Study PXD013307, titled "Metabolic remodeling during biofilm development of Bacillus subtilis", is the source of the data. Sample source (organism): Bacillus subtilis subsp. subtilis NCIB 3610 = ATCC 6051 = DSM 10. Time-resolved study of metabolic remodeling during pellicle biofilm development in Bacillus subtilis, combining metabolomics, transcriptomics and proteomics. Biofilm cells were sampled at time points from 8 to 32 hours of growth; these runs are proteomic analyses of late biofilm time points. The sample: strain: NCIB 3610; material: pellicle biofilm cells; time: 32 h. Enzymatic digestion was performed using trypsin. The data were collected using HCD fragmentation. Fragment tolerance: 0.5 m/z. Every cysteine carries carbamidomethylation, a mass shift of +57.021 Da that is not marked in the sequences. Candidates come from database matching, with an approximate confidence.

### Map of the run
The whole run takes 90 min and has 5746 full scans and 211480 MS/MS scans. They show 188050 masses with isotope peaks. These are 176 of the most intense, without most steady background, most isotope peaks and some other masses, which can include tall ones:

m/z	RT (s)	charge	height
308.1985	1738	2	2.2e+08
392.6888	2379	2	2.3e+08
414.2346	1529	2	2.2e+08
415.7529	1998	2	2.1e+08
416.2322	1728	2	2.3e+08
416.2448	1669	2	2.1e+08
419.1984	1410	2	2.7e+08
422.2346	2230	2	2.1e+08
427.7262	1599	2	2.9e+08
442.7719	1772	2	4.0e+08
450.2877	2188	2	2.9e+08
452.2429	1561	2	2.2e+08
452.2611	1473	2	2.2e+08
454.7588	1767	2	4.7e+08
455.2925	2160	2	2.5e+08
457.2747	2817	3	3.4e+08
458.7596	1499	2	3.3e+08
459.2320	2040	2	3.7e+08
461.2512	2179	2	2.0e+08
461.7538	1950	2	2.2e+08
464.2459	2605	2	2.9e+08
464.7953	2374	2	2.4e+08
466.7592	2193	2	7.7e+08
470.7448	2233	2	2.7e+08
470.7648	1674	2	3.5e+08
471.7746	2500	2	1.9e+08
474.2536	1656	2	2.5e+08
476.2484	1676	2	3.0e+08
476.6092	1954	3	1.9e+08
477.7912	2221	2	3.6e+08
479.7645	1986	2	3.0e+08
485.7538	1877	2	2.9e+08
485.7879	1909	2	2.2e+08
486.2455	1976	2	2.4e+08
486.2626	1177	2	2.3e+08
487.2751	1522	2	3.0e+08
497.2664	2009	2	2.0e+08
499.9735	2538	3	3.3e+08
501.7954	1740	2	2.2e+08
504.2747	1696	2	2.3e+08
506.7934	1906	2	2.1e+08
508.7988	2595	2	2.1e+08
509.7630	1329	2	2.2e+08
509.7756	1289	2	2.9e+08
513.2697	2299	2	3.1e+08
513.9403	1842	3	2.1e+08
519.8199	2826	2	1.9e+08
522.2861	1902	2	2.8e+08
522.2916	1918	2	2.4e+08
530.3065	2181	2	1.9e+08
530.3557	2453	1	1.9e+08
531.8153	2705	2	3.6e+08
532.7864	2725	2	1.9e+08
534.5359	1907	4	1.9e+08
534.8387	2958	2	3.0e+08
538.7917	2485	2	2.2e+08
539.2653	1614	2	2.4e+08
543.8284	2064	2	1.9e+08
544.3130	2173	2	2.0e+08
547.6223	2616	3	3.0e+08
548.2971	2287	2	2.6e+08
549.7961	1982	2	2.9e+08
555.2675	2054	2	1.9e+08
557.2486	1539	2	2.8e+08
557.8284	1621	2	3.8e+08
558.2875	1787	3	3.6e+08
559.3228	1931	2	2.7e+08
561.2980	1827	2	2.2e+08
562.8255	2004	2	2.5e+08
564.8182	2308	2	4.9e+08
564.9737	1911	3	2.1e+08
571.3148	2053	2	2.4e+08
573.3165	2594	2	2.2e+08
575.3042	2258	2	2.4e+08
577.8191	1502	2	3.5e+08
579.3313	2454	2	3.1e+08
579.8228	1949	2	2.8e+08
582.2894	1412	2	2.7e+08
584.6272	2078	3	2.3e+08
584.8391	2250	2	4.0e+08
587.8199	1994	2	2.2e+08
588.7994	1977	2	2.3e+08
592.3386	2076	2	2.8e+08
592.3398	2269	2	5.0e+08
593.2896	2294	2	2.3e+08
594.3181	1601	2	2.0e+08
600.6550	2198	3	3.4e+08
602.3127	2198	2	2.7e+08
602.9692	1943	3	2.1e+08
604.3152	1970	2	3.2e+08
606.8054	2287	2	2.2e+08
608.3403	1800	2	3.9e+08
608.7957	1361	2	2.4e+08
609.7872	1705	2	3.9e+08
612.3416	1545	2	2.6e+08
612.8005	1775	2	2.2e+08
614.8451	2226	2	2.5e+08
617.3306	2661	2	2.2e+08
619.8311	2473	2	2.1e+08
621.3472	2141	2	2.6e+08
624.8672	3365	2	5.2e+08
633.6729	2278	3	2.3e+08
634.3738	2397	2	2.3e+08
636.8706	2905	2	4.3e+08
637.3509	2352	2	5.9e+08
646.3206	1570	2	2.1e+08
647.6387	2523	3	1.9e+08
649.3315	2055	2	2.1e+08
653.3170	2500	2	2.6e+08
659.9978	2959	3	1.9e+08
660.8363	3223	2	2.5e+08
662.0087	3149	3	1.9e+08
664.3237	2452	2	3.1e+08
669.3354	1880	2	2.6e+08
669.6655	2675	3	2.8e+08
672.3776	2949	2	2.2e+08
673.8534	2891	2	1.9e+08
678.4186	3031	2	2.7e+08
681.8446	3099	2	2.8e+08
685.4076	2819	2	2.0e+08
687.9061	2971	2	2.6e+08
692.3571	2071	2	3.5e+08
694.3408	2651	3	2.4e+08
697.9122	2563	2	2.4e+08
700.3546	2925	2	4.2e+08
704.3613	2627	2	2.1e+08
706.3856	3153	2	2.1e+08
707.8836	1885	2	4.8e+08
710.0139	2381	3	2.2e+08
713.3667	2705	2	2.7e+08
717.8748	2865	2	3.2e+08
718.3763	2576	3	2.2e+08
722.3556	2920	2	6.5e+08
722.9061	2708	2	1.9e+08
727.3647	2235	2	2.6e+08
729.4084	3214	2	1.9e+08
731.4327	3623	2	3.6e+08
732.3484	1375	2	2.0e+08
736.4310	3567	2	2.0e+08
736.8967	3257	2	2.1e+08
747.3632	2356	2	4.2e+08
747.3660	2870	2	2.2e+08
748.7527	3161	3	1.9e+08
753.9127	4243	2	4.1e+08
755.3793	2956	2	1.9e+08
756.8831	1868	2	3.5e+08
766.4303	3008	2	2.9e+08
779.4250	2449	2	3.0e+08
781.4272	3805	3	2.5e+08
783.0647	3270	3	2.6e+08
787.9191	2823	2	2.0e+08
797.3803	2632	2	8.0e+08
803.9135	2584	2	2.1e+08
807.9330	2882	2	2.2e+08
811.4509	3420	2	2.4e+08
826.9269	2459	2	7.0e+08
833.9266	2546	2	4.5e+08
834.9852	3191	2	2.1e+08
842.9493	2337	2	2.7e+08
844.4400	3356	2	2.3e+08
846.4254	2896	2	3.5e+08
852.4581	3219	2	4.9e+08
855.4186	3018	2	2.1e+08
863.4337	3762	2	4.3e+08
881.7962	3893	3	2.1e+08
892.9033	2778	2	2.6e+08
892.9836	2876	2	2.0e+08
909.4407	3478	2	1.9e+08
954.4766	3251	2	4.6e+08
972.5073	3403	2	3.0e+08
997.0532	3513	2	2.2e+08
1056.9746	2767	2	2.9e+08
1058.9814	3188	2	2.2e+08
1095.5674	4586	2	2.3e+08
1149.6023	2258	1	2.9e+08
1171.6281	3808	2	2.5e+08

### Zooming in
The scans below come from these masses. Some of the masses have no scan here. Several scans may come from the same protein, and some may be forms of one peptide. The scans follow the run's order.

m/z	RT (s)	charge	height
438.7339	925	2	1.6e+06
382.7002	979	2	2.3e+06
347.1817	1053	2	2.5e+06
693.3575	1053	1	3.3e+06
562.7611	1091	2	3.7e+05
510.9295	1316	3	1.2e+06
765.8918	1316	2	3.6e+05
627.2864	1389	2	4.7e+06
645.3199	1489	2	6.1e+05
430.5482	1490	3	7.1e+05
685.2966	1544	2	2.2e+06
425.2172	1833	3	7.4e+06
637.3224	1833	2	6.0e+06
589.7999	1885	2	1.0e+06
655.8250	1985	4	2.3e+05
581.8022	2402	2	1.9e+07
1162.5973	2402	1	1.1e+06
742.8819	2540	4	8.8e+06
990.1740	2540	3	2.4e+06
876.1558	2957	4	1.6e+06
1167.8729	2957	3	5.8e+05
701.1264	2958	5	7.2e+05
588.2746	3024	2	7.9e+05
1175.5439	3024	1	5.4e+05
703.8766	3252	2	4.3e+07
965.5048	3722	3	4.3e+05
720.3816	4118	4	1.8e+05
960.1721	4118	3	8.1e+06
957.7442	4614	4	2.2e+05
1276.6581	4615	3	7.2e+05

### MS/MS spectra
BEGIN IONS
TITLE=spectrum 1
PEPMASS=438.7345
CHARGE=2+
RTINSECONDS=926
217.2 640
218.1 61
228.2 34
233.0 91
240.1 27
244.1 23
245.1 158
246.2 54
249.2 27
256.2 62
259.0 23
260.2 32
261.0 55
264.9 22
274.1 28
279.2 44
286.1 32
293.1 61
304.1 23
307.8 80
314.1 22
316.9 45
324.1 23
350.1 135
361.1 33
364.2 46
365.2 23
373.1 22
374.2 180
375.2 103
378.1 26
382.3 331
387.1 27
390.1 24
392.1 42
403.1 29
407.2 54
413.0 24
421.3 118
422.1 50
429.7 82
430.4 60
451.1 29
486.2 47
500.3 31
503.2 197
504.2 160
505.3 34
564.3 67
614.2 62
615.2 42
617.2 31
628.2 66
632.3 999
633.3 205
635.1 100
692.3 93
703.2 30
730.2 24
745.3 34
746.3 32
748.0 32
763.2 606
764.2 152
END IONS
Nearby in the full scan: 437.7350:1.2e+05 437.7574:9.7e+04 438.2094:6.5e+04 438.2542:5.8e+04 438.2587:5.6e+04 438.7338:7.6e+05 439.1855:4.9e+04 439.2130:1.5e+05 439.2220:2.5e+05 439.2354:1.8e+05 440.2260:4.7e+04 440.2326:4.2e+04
Peptide call: IMEEARK (95%)
From: scyllo-inositol 2-dehydrogenase (NADP(+)) IolU (iolU, O05265)
Interpreted peaks:
y5 632.3
a2 217.2
y6 763.2
y6^2+ 382.3
y5 isotope 633.3
y4 503.2
y3 or b3 374.2
b2 245.1
y6 isotope 764.2
p-H2O^2+ 429.7
y5-H2O 614.2
y6-H2O 745.3
y2-NH3 286.1

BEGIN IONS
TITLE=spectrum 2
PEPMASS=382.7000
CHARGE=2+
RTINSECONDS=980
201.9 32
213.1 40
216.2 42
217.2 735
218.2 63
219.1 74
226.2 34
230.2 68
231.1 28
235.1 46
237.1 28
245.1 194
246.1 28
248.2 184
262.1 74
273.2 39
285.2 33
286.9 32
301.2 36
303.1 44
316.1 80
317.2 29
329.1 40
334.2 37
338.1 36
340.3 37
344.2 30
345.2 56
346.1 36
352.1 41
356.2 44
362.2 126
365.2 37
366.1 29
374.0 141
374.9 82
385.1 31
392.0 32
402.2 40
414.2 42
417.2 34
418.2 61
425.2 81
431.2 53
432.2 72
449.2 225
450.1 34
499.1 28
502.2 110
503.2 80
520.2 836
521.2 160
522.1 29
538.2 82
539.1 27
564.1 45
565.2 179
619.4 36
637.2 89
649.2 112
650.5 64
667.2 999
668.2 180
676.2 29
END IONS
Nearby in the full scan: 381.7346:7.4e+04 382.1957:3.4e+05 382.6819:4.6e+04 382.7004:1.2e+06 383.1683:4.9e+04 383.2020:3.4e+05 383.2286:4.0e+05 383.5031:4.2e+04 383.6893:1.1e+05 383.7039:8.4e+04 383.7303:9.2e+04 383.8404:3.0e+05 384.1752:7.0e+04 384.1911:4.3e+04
Peptide call: PFASNTK (99%)
From: scyllo-inositol 2-dehydrogenase (NADP(+)) IolU (iolU, O05265)
Interpreted peaks:
y6 667.2
y5 520.2
a2 217.2
y4 449.2
b2 245.1
y2 248.2
y6 isotope 668.2
y5 isotope 521.2
y3 362.2
y6-H2O 649.2
y5-H2O 502.2
b3 316.1
y4-NH3 432.2
y3-NH3 345.2
y4-H2O 431.2
y4 isotope 450.1
b4-H2O 385.1

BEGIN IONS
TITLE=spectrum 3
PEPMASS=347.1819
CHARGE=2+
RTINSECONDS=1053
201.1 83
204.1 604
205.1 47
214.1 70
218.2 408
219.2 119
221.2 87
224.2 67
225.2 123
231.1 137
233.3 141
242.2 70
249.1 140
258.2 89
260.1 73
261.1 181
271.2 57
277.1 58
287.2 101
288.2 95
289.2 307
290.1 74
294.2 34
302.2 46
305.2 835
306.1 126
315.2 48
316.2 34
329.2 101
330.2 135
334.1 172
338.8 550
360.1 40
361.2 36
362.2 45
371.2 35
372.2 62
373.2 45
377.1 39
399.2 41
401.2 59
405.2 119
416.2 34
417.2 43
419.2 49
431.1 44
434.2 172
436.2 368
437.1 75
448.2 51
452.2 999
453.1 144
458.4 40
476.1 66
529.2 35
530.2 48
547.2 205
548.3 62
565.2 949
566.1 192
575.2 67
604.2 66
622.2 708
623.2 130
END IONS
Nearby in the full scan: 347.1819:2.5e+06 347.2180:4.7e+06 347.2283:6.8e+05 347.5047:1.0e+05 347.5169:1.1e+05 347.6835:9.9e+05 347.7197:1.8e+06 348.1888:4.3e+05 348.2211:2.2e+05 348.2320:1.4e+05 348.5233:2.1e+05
Peptide call: AGEFAAK (99%)
From: scyllo-inositol 2-dehydrogenase (NADP(+)) IolU (iolU, O05265)
Interpreted peaks:
y5 565.2
y6 622.2
y2 218.2
y4 436.2
y3 289.2
b6 547.2
y5 isotope 566.1
y6 isotope 623.2
b4 405.2
b3 258.2
y2-NH3 201.1
y4 isotope 437.1
y6-H2O 604.2
b5 476.1
y3-H2O 271.2
a5 448.2
y4-NH3 419.2
a4 377.1
b6-H2O 529.2

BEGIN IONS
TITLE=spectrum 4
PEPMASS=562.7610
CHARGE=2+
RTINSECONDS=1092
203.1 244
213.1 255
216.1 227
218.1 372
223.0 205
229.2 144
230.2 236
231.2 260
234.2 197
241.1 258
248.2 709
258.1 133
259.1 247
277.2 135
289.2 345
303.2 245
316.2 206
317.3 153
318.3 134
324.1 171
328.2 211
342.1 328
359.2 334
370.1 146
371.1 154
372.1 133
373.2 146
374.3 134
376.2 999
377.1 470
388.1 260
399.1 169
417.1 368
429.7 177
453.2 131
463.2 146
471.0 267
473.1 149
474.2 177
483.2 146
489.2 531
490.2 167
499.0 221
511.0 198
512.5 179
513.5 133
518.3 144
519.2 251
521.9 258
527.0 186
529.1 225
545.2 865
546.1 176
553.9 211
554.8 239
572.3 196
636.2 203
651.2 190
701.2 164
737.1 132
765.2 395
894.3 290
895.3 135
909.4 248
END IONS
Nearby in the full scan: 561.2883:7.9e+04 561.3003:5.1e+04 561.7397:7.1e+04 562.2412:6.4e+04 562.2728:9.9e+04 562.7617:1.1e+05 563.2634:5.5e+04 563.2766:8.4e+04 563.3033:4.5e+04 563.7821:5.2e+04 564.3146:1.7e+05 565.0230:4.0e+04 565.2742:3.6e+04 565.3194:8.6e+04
Peptide call: ETEEM[+15.9949]ISAAK (99%)
From: scyllo-inositol 2-dehydrogenase (NADP(+)) IolU (iolU, O05265)
Interpreted peaks:
y4 376.2
y5 or b4 489.2
y7 765.2
y2 218.1
y3 289.2
b3-H2O 342.1
y8 894.3
b2 231.2
b2-H2O 213.1
a2 203.1
p-H2O^2+ 553.9
b5 or y6 636.2
y8 isotope 895.3

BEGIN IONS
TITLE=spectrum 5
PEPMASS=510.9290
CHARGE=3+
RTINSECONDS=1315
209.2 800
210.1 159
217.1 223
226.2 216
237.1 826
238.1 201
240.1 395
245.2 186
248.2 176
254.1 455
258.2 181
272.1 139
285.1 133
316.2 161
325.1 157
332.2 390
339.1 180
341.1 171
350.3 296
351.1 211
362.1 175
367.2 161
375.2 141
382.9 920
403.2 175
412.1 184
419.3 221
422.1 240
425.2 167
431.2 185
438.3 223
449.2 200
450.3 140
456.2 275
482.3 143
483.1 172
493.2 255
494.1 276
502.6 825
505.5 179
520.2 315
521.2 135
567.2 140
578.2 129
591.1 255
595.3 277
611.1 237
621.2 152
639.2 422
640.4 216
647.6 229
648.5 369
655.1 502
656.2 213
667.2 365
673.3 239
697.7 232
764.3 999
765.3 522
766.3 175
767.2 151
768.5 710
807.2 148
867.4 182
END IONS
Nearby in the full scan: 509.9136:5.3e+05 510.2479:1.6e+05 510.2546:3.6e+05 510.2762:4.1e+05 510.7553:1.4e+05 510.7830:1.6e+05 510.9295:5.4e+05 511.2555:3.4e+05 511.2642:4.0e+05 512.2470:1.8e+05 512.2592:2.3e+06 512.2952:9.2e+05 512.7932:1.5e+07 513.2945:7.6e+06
Against scan 2, this peptide measures about 766.38 Da heavier. Shared peaks include that scan's y2, y3, y4, y5 and y6.
Peptide call: HVLCEKPFASNTK (99%)
From: scyllo-inositol 2-dehydrogenase (NADP(+)) IolU (iolU, O05265)
Interpreted peaks:
y7 764.3
y7^2+ 382.9
b2 237.1
a2 209.2
y7 isotope 765.3
b5 639.2
y6 667.2
y5 520.2
y10^2+ 591.1
y4 449.2
y4-H2O 431.2
y2 248.2
y3 362.1
b5-H2O 621.2
y5 isotope 521.2

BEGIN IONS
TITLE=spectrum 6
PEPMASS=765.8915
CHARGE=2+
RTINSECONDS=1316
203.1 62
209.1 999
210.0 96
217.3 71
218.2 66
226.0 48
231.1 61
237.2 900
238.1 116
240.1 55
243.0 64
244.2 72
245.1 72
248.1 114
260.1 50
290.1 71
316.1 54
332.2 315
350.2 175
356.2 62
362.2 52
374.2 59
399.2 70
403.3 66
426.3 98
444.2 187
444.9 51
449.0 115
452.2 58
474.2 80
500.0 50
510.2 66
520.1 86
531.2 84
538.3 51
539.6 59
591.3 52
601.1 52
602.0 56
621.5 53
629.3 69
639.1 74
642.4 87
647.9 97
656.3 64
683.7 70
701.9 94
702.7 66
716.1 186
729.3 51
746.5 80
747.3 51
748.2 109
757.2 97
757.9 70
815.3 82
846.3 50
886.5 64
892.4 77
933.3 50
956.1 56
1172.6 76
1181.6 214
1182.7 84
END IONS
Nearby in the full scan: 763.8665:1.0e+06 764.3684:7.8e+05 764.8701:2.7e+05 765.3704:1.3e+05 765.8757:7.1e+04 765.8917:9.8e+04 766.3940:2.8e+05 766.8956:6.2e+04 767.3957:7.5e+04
Same neutral mass as scan 5, at another charge and at about the same time. The peaks in common include that scan's b2, b5, y2, y3, y4, y5 and y10^2+.
Peptide call: HVLCEKPFASNTK (99%)
From: scyllo-inositol 2-dehydrogenase (NADP(+)) IolU (iolU, O05265)
Interpreted peaks:
a2 209.1
b2 237.2
b3-H2O 332.2
y10 1181.6
b3 350.2
y4 449.0
y2 248.1
y11^2+ 647.9
b11^2+ 642.4
y5 520.1
y10 isotope 1182.7
y7-H2O 746.5
y8 892.4
b5 639.1
b4 510.2
y2-NH3 231.1
y10^2+ 591.3
y3 362.2
b7-H2O 846.3

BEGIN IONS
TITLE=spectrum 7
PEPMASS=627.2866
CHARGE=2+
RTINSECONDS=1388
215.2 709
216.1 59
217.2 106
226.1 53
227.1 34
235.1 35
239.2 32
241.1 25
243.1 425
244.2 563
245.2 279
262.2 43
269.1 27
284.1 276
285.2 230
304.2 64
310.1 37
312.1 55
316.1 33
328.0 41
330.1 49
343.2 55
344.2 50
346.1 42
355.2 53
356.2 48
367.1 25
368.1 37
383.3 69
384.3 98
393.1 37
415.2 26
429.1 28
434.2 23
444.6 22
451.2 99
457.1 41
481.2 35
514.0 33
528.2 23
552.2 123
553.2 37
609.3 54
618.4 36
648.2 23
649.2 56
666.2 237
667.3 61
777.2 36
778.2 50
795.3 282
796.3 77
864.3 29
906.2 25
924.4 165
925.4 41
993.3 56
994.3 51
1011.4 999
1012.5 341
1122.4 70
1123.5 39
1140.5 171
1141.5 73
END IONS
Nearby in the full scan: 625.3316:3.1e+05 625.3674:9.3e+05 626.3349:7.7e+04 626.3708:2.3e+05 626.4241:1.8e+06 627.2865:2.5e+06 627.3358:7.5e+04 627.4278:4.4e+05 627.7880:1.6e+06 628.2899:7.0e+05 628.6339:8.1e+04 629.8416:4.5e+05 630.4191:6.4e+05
Peptide call: LESEENTFER (99%)
From: scyllo-inositol 2-dehydrogenase (NADP(+)) IolU (iolU, O05265)
Interpreted peaks:
y8 1011.4
a2 215.2
b2 243.1
y8 isotope 1012.5
y6 795.3
y5 666.2
y9 1140.5
y7 924.4
y4 552.2
y3 451.2
y6 isotope 796.3
y9 isotope 1141.5
y9-H2O 1122.4
y2 304.2
y5 isotope 667.3
y5-NH3 649.2
b3-H2O 312.1
b3 330.1
y7 isotope 925.4
y4 isotope 553.2
y3-NH3 434.2
y5-H2O 648.2

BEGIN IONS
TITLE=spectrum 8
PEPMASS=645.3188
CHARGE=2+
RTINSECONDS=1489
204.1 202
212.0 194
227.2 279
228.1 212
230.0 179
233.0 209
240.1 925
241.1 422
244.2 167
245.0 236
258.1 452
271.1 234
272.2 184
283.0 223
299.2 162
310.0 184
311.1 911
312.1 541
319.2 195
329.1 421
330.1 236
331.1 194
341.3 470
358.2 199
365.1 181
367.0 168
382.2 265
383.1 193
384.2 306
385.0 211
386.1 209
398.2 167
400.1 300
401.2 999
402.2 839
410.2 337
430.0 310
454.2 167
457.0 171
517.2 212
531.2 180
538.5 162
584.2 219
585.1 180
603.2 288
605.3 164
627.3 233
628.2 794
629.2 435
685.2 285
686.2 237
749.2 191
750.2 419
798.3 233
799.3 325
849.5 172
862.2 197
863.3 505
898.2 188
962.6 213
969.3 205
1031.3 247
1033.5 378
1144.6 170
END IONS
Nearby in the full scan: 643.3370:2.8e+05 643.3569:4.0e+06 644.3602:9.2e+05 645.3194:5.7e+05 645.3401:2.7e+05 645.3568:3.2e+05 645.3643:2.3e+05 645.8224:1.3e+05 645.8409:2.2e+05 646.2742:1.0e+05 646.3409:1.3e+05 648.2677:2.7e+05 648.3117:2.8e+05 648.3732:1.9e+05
Peptide call: EQAVLFM[+15.9949]NHGK (99%)
From: scyllo-inositol 2-dehydrogenase (NADP(+)) IolU (iolU, O05265)
Interpreted peaks:
b2-H2O 240.1
b3-H2O 311.1
y3 341.3
b2 258.1
b3 329.1
b4-H2O 410.2
y2 204.1
y7 862.2
y6 749.2
a2 230.0

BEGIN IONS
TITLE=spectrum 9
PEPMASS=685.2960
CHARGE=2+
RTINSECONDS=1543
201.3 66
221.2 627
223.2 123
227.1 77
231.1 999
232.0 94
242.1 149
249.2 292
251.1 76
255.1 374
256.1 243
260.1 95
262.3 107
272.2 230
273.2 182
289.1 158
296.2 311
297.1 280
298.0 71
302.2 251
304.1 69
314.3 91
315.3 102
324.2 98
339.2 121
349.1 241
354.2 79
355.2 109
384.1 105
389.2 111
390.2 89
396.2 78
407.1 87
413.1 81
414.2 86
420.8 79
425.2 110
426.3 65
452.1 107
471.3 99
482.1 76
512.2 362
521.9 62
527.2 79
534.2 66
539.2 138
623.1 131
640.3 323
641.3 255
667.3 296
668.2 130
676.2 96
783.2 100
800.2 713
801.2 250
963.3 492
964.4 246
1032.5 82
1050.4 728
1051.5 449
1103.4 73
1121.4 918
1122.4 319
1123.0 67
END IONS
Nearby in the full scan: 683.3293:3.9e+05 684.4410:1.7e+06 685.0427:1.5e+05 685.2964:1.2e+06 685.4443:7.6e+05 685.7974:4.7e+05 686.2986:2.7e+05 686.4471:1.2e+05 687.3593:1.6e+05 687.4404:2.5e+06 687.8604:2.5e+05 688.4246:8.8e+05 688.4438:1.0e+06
Peptide call: FTASYCQYSSR (99%)
From: scyllo-inositol 2-dehydrogenase (NADP(+)) IolU (iolU, O05265)
Interpreted peaks:
b2-H2O 231.1
y9 1121.4
y8 1050.4
y6 800.2
a2 221.2
y7 963.3
y8 isotope 1051.5
y4 512.2
y5 640.3
y9 isotope 1122.4
b2 249.2
b3-H2O 302.2
y6 isotope 801.2
y7 isotope 964.4
y3 349.1
b4-H2O 389.2
y6-NH3 783.2
p-H2O^2+ 676.2
b4 407.1
y7^2+ 482.1
y9-H2O 1103.4

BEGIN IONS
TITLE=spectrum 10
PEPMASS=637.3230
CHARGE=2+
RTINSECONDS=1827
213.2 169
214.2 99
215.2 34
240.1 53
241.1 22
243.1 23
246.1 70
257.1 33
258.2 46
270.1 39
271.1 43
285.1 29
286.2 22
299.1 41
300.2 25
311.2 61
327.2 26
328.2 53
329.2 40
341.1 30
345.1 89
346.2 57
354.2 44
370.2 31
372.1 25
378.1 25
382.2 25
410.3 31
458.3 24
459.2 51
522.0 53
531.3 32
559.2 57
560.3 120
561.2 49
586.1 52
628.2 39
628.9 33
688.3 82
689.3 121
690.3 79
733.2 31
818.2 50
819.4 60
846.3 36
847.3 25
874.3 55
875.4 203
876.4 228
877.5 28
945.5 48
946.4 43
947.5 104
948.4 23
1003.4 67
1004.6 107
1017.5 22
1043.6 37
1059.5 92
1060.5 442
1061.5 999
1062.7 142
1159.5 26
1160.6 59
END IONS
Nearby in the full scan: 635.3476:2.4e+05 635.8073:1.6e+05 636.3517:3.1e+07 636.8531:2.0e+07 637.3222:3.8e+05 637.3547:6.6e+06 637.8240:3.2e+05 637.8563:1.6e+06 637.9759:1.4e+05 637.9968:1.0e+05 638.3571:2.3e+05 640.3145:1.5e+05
Relative to scan 8, this peptide measures about 15.99 Da lighter. Recurring here: that scan's b2 and y3. Moved by the same mass: scan 8's y6 to 733.2.
Peptide call: EQAVLFMNHGK (90%)
From: scyllo-inositol 2-dehydrogenase (NADP(+)) IolU (iolU, O05265)
Interpreted peaks:
b6 688.3
b3-H2O 311.2
b7 819.4
b2-H2O 240.1
y8 945.5
b2 258.2
b4-H2O 410.3
y6 733.2
y3 341.1

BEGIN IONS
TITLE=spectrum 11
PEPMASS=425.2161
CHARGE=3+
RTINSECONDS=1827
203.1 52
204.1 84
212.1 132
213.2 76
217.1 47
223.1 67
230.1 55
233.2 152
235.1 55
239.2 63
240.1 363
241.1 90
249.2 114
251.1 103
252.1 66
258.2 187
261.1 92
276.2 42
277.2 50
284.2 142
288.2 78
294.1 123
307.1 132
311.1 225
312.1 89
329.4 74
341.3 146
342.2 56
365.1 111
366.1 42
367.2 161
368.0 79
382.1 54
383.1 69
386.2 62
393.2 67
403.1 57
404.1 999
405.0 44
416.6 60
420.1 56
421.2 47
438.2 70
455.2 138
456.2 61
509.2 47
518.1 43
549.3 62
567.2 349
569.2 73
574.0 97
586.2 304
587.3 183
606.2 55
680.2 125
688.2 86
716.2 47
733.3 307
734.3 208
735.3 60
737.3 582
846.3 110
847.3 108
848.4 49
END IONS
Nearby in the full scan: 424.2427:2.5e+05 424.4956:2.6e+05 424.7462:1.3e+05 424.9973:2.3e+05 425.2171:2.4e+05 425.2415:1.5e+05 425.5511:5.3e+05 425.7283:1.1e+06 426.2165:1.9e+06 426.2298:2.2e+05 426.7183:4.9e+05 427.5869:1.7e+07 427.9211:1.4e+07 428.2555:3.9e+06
The same neutral mass as scan 10, in a different charge state and at about the same time. Shared peaks include scan 10's b2, b6, y3 and y6.
Peptide call: EQAVLFMNHGK (99%)
From: scyllo-inositol 2-dehydrogenase (NADP(+)) IolU (iolU, O05265)
Interpreted peaks:
b2-H2O 240.1
y6 733.3
y5 586.2
b3-H2O 311.1
b2 258.2
y6^2+ 367.2
y3 341.3
y4 455.2
y5^2+ 294.1
y7 846.3
b6 688.2
y2 204.1
y4-NH3 438.2
a2 230.1

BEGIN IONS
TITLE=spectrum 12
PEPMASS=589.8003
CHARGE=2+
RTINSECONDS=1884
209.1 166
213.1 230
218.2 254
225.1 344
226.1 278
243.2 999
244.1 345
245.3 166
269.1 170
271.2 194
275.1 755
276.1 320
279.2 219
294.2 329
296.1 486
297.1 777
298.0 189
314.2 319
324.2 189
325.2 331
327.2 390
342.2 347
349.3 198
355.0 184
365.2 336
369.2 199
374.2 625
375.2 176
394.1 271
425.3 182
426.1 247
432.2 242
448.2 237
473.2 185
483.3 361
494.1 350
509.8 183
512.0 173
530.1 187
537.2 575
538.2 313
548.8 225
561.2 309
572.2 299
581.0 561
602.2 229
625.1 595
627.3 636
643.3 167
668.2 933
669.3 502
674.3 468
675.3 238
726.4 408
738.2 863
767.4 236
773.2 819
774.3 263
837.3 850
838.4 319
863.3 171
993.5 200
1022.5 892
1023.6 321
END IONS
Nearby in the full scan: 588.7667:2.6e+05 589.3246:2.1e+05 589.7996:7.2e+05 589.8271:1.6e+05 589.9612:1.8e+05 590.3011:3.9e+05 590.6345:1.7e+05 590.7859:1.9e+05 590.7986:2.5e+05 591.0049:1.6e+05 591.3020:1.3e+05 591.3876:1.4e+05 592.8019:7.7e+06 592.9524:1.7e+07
Peptide call: ANGVVLMEAM[+15.9949]K (98%)
From: scyllo-inositol 2-dehydrogenase (NADP(+)) IolU (iolU, O05265)
Interpreted peaks:
b3 243.2
y6 738.2
y7 837.3
y5 625.1
p-H2O^2+ 581.0
y4 494.1
b4 342.2
y3 365.2
y2 294.2
y7 isotope 838.4
y9 993.5
b4-H2O 324.2

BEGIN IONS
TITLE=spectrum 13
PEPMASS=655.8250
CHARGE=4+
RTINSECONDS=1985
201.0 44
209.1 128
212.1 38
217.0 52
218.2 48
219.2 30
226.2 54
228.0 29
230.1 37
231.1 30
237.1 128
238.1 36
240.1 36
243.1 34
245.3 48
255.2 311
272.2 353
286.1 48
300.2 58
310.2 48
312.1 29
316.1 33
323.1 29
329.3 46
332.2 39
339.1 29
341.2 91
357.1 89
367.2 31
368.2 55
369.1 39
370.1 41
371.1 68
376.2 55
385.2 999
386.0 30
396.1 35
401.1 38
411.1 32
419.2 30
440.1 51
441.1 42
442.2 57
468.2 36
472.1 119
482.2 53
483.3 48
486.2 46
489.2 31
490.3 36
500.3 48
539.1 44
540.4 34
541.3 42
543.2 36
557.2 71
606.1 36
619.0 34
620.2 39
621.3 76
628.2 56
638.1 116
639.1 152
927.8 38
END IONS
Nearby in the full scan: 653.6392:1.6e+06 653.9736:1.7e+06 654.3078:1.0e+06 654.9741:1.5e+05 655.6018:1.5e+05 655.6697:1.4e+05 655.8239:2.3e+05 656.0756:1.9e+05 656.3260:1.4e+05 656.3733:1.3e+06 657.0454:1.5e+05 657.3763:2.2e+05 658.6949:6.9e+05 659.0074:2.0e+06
Peptide call: HVLCEKPFASNTKETEEMISAAK (99%)
From: scyllo-inositol 2-dehydrogenase (NADP(+)) IolU (iolU, O05265)
Interpreted peaks:
y3-NH3 272.2
b5 639.1
b2 237.1
a2 209.1
y5-NH3 472.1
b5-H2O 621.3
y4 376.2
b3-H2O 332.2
y6 620.2
y5 489.2

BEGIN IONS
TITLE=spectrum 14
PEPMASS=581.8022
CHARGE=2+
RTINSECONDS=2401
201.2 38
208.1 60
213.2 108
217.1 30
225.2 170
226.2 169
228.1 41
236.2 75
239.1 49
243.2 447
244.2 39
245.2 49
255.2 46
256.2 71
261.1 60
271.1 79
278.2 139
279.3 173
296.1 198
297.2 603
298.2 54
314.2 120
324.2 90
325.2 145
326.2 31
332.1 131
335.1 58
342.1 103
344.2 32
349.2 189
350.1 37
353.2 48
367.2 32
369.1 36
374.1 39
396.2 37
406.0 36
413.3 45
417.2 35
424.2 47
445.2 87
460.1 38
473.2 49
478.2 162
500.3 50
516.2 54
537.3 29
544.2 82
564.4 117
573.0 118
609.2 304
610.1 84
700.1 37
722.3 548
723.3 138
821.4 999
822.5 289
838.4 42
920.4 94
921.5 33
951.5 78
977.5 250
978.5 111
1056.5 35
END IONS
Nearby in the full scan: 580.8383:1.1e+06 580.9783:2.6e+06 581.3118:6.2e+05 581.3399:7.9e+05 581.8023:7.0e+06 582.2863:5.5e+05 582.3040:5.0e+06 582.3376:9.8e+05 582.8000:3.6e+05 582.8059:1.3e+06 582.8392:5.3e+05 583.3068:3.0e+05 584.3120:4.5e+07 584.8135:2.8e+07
Relative to scan 12, this peptide measures about 16.00 Da lighter. Shared peaks include that scan's b3 and b4. Shifted by that mass: that scan's y2 to 278.2, y3 to 349.2, y4 to 478.2, y5 to 609.2, y6 to 722.3.
Peptide call: ANGVVLMEAMK (99%)
From: scyllo-inositol 2-dehydrogenase (NADP(+)) IolU (iolU, O05265)
Interpreted peaks:
y7 821.4
y6 722.3
b3 243.2
y5 609.2
y7 isotope 822.5
y9 977.5
y5-H2O^2+ 296.1
y3 349.2
b3-H2O 225.2
y4 478.2
b4-NH3 325.2
y2 278.2
y6 isotope 723.3
y3-NH3 332.1
a4 314.2
p-H2O^2+ 573.0
y9 isotope 978.5
b4 342.1
y8 920.4
b4-H2O 324.2
y5 isotope 610.1
y2-NH3 261.1
b5-NH3 424.2
y4-H2O 460.1
y3 isotope 350.1
y8 isotope 921.5

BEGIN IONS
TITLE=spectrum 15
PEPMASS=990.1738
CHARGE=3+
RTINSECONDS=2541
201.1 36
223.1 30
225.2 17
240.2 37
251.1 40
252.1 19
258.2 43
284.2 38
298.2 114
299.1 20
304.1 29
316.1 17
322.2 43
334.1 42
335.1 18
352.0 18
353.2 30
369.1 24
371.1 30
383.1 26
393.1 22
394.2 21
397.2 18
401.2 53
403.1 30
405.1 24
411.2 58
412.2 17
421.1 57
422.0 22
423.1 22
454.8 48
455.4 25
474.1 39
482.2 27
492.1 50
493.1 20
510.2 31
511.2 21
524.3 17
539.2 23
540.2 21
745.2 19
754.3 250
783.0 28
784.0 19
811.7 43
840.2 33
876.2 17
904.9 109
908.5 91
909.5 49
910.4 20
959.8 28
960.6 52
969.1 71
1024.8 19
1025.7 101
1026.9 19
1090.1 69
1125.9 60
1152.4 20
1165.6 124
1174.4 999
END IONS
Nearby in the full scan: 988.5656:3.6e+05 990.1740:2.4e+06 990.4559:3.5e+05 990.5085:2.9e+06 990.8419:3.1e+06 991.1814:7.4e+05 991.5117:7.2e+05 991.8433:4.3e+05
Peptide call: ISTSYAPAEIQGEDGTIVIDTIHRPER (90%)
From: scyllo-inositol 2-dehydrogenase (NADP(+)) IolU (iolU, O05265)
Interpreted peaks:
y13^2+ 754.3
y21-NH3^2+ 1165.6
y16^2+ 904.9
y7 908.5
y3 401.2
y7 isotope 909.5
y7^2+ 454.8
b3-H2O 284.2
b2 201.1
b4-H2O 371.1
y2 304.1
y3-H2O 383.1

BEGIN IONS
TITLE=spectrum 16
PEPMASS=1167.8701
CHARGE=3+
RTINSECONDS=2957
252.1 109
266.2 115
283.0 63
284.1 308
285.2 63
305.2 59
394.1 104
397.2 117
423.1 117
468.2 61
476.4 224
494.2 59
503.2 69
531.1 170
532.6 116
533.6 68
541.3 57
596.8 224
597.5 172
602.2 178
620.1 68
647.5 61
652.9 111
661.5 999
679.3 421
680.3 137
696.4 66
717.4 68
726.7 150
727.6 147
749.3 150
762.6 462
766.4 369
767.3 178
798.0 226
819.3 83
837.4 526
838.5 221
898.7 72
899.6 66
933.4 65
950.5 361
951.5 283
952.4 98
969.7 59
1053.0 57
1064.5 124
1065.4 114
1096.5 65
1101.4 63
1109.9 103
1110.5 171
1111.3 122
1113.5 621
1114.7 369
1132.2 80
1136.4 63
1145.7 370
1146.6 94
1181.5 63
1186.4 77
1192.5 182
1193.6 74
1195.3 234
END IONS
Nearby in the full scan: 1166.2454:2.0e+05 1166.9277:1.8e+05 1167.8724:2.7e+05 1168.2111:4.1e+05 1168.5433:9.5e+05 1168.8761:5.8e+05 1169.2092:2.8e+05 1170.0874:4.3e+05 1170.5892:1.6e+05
Peptide call: HNAAHAFSDLQEMAASDCFDAVYIASPNALHK (99%)
From: scyllo-inositol 2-dehydrogenase (NADP(+)) IolU (iolU, O05265)
Interpreted peaks:
b12^2+ 661.5
y10 1113.5
y8 837.4
b14^2+ 762.6
y6 679.3
b21^2+ 1145.7
y10 isotope 1114.7
y7 766.4
y9 950.5
y2 284.1
b22^2+ 1195.3
b15^2+ 798.0
b9^2+ 476.4
b11^2+ 596.8
y8 isotope 838.5
b11 1192.5
b6 602.2
y7 isotope 767.3
b5 531.1
b7 749.3
b13^2+ 726.7
y6 isotope 680.3
b10 1064.5
y3 397.2
b10^2+ 532.6
b5^2+ or y2-H2O 266.2
b2 252.1
b4 394.1
b20^2+ 1109.9
b8-NH3 or y8-H2O 819.3
b11 isotope 1193.6
a5 503.2
y10-NH3 1096.5
y4 468.2

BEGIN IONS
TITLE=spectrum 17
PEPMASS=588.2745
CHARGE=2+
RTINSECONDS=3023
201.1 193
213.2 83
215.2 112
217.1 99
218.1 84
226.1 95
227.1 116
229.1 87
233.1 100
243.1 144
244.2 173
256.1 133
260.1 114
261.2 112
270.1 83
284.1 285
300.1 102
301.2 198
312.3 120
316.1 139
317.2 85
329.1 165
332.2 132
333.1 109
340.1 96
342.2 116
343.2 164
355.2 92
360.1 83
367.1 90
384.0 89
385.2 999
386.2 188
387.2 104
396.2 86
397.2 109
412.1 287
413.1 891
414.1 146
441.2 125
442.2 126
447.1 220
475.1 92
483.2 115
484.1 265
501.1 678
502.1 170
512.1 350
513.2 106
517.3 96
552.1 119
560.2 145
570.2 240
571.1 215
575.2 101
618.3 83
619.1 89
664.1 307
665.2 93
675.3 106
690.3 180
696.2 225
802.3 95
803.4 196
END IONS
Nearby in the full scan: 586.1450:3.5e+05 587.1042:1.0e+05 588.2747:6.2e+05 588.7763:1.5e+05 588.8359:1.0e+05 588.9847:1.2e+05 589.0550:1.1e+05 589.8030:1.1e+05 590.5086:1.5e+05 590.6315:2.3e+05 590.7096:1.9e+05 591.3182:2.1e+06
Peptide call: [-17.0265]-QMGIVYPADQA (99%)
From: scyllo-inositol 2-dehydrogenase (NADP(+)) IolU (iolU, O05265)
Interpreted peaks:
a4 385.2
b4 413.1
y5 501.1
b5 512.1
y6 664.1
y5 isotope 502.1
b4 isotope 414.1
b2 243.1
y5-H2O 483.2
y3 333.1
b6 675.3
b5 isotope 513.2
b3 300.1
y6 isotope 665.2
b4-NH3 396.2

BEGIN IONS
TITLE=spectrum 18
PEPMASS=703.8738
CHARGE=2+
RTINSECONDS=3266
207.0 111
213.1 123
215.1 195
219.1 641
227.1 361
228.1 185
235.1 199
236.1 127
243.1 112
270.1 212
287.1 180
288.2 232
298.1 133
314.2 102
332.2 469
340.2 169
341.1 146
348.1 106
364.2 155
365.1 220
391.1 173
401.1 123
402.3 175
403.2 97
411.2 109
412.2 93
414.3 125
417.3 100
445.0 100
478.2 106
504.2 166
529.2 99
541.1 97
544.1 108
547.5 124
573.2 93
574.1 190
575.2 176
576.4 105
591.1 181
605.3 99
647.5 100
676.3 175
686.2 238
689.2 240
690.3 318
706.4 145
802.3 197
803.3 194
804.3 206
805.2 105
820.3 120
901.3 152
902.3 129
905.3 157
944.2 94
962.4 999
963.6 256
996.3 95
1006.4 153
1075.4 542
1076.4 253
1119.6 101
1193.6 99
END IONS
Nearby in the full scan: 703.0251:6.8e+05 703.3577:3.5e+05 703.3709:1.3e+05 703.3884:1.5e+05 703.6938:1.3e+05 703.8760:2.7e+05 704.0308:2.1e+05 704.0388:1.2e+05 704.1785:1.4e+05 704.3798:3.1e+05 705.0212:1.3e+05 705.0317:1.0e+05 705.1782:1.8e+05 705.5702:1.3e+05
Peptide call: FAIIGTNWITDR (99%)
From: scyllo-inositol 2-dehydrogenase (NADP(+)) IolU (iolU, O05265)
Interpreted peaks:
y8 962.4
b2 219.1
y9 1075.4
b3 332.2
y5 690.3
y9 isotope 1076.4
y6 804.3
y3 391.1
y4 504.2
y7 905.3
y6 isotope 805.2
b3-H2O 314.2
a4 417.3

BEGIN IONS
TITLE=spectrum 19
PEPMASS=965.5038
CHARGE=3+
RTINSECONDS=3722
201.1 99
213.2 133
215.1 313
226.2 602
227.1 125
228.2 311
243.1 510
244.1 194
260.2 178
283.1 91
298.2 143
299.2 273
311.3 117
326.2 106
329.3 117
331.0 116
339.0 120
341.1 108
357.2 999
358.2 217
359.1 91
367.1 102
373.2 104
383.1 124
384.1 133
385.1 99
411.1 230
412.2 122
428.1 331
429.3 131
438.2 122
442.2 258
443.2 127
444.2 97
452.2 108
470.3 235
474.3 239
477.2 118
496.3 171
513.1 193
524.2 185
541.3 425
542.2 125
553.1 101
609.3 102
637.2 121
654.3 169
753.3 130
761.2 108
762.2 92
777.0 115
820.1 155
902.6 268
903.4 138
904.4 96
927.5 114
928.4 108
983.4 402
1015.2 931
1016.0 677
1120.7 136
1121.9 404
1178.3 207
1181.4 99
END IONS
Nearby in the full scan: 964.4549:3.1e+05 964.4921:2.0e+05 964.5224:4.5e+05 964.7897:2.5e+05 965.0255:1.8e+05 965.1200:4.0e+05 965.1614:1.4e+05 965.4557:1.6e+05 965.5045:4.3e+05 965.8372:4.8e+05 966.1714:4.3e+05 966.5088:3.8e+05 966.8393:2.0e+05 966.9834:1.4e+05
Peptide call: LENIAIPDPKPAM[+15.9949]FYEAEEFVTLIK (99%)
From: scyllo-inositol 2-dehydrogenase (NADP(+)) IolU (iolU, O05265)
Interpreted peaks:
b3 357.2
y17^2+ 1015.2
b2 243.1
b5 541.3
a2 215.1
y15^2+ 902.6
y4 474.3
b4 470.3
b3 isotope 358.2
b5-NH3 524.2
y2 260.2
b6 654.3
b5 isotope 542.2
b4-H2O 452.2
y3 373.2

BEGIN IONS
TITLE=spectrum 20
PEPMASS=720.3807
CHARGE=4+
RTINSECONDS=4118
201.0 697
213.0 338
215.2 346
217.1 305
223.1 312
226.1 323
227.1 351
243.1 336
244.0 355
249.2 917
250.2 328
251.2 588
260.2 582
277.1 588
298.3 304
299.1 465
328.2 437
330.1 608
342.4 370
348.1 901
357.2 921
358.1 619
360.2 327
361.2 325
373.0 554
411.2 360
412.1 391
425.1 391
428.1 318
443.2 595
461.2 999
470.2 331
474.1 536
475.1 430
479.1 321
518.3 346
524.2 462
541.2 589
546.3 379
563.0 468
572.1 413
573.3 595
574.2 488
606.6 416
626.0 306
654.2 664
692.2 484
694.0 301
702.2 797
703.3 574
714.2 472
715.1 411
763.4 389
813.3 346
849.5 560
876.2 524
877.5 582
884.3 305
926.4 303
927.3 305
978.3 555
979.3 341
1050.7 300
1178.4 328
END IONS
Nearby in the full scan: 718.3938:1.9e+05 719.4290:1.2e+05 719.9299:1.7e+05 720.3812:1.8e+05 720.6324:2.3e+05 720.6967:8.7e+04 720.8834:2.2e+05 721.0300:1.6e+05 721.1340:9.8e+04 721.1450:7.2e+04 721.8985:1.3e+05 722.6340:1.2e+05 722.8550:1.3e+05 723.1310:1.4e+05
Compared with scan 19, the neutral mass is about 16.00 Da lighter. The peaks in common include that scan's b2, b3, b4, b5, b6, y2, y3 and y4.
Peptide call: LENIAIPDPKPAMFYEAEEFVTLIK (99%)
From: scyllo-inositol 2-dehydrogenase (NADP(+)) IolU (iolU, O05265)
Interpreted peaks:
b3 357.2
b6 654.2
y5 573.3
b5 541.2
y2 260.2
y7 849.5
y8 978.3
y3 373.0
y4 474.1
y8 isotope 979.3
b2 243.1
b4 470.2
y10 1178.4

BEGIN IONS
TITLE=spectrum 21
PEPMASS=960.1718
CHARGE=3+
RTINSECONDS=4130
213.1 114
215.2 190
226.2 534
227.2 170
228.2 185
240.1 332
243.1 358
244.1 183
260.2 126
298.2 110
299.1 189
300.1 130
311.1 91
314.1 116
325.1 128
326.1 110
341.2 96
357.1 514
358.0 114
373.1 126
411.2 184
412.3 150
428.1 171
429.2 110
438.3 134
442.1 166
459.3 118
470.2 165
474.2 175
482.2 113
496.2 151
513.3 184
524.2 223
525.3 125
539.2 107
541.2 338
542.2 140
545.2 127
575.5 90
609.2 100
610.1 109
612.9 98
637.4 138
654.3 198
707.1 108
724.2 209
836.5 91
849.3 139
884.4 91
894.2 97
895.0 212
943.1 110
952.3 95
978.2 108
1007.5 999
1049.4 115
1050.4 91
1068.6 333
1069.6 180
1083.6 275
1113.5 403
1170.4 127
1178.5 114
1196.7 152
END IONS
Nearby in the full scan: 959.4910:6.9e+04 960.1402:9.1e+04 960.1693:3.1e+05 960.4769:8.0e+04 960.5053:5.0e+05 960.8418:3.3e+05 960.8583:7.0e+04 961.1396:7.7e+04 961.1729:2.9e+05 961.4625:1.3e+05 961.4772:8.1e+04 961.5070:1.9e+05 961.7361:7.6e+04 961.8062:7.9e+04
The same neutral mass as scan 20, at another charge and at about the same time. The peaks in common include scan 20's b3, b4, b5, b6, y2, y3, y4 and y10.
Peptide call: LENIAIPDPKPAMFYEAEEFVTLIK (99%)
From: scyllo-inositol 2-dehydrogenase (NADP(+)) IolU (iolU, O05265)
Interpreted peaks:
y17^2+ 1007.5
b3 357.1
y19^2+ 1113.5
b2 243.1
b5 541.2
b5-NH3 524.2
b6 654.3
a2 215.2
y4 474.2
b4 470.2
b5 isotope 542.2
y2 260.2
y3 373.1
y9 1049.4
b3 isotope 358.0
y10 1178.5
y9 isotope 1050.4

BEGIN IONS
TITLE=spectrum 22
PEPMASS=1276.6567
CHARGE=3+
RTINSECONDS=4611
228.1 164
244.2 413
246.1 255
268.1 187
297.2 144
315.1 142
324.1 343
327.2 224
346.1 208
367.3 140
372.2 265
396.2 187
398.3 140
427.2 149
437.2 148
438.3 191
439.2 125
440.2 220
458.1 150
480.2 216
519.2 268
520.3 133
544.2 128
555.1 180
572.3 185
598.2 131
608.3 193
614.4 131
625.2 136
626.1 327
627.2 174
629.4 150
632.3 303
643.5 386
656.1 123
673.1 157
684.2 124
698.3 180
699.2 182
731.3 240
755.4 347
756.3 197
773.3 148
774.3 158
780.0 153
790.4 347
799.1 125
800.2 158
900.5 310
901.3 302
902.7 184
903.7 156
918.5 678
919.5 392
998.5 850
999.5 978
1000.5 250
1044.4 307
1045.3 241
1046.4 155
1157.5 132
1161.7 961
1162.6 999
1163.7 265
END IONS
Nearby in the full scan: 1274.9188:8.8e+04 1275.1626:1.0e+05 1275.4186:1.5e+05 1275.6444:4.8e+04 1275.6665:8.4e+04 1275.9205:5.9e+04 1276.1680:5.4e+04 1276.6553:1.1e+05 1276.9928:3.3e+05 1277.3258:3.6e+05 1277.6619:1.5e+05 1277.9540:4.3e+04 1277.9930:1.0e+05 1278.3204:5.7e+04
Peptide call: SGTVLNAFQPELSNGSLMDIGVYCIYPAVVLFGAPK (90%)
From: scyllo-inositol 2-dehydrogenase (NADP(+)) IolU (iolU, O05265)
Interpreted peaks:
y11 1161.7
y10 998.5
b9 918.5
y2 244.2
b9 isotope 919.5
b7 643.5
b8 790.4
b9-H2O 900.5
y6 632.3
y5 519.2
y4 372.2
b3 246.1
y7 731.3
b4-H2O 327.2
b5-H2O 440.2
b6 572.3
b3-H2O 228.1
b5 458.1
b8-NH3 773.3
y3-H2O 297.2
y3 315.1
y21^2+ 1157.5
y6-H2O 614.4

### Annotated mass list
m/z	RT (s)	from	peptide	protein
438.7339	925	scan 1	IMEEARK	iolU
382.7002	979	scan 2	PFASNTK	iolU
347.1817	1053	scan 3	AGEFAAK	iolU
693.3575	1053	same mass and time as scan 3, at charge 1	AGEFAAK	iolU
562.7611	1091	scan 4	ETEEM[+15.9949]ISAAK	iolU
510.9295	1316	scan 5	HVLCEKPFASNTK	iolU
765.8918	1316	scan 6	HVLCEKPFASNTK	iolU
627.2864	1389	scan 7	LESEENTFER	iolU
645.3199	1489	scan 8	EQAVLFM[+15.9949]NHGK	iolU
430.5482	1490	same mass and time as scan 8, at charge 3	EQAVLFM[+15.9949]NHGK	iolU
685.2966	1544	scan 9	FTASYCQYSSR	iolU
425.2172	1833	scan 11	EQAVLFMNHGK	iolU
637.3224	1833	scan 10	EQAVLFMNHGK	iolU
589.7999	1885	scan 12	ANGVVLMEAM[+15.9949]K	iolU
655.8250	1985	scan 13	HVLCEKPFASNTKETEEMISAAK	iolU
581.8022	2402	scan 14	ANGVVLMEAMK	iolU
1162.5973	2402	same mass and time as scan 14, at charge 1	ANGVVLMEAMK	iolU
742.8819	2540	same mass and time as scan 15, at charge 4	ISTSYAPAEIQGEDGTIVIDTIHRPER	iolU
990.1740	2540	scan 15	ISTSYAPAEIQGEDGTIVIDTIHRPER	iolU
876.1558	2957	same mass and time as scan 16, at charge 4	HNAAHAFSDLQEMAASDCFDAVYIASPNALHK	iolU
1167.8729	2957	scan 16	HNAAHAFSDLQEMAASDCFDAVYIASPNALHK	iolU
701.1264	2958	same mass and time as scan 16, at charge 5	HNAAHAFSDLQEMAASDCFDAVYIASPNALHK	iolU
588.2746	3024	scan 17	[-17.0265]-QMGIVYPADQA	iolU
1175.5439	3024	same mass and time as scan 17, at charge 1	[-17.0265]-QMGIVYPADQA	iolU
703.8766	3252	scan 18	FAIIGTNWITDR	iolU
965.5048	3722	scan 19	LENIAIPDPKPAM[+15.9949]FYEAEEFVTLIK	iolU
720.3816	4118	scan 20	LENIAIPDPKPAMFYEAEEFVTLIK	iolU
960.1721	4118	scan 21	LENIAIPDPKPAMFYEAEEFVTLIK	iolU
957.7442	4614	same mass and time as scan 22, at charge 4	SGTVLNAFQPELSNGSLMDIGVYCIYPAVVLFGAPK	iolU
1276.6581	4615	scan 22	SGTVLNAFQPELSNGSLMDIGVYCIYPAVVLFGAPK	iolU

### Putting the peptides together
- Scans 1, 2, 3, 4, 5, 6, 7, 8, 9, 10, 11, 12, 13, 14, 15, 16, 17, 18, 19, 20, 21 and 22: 16 peptides of scyllo-inositol 2-dehydrogenase (NADP(+)) IolU (iolU, O05265). These scans cover residues 4-15, 39-122, 145-155, 161-196, 231-257, 267-291, 295-304 and 311-328 of its 328 residues.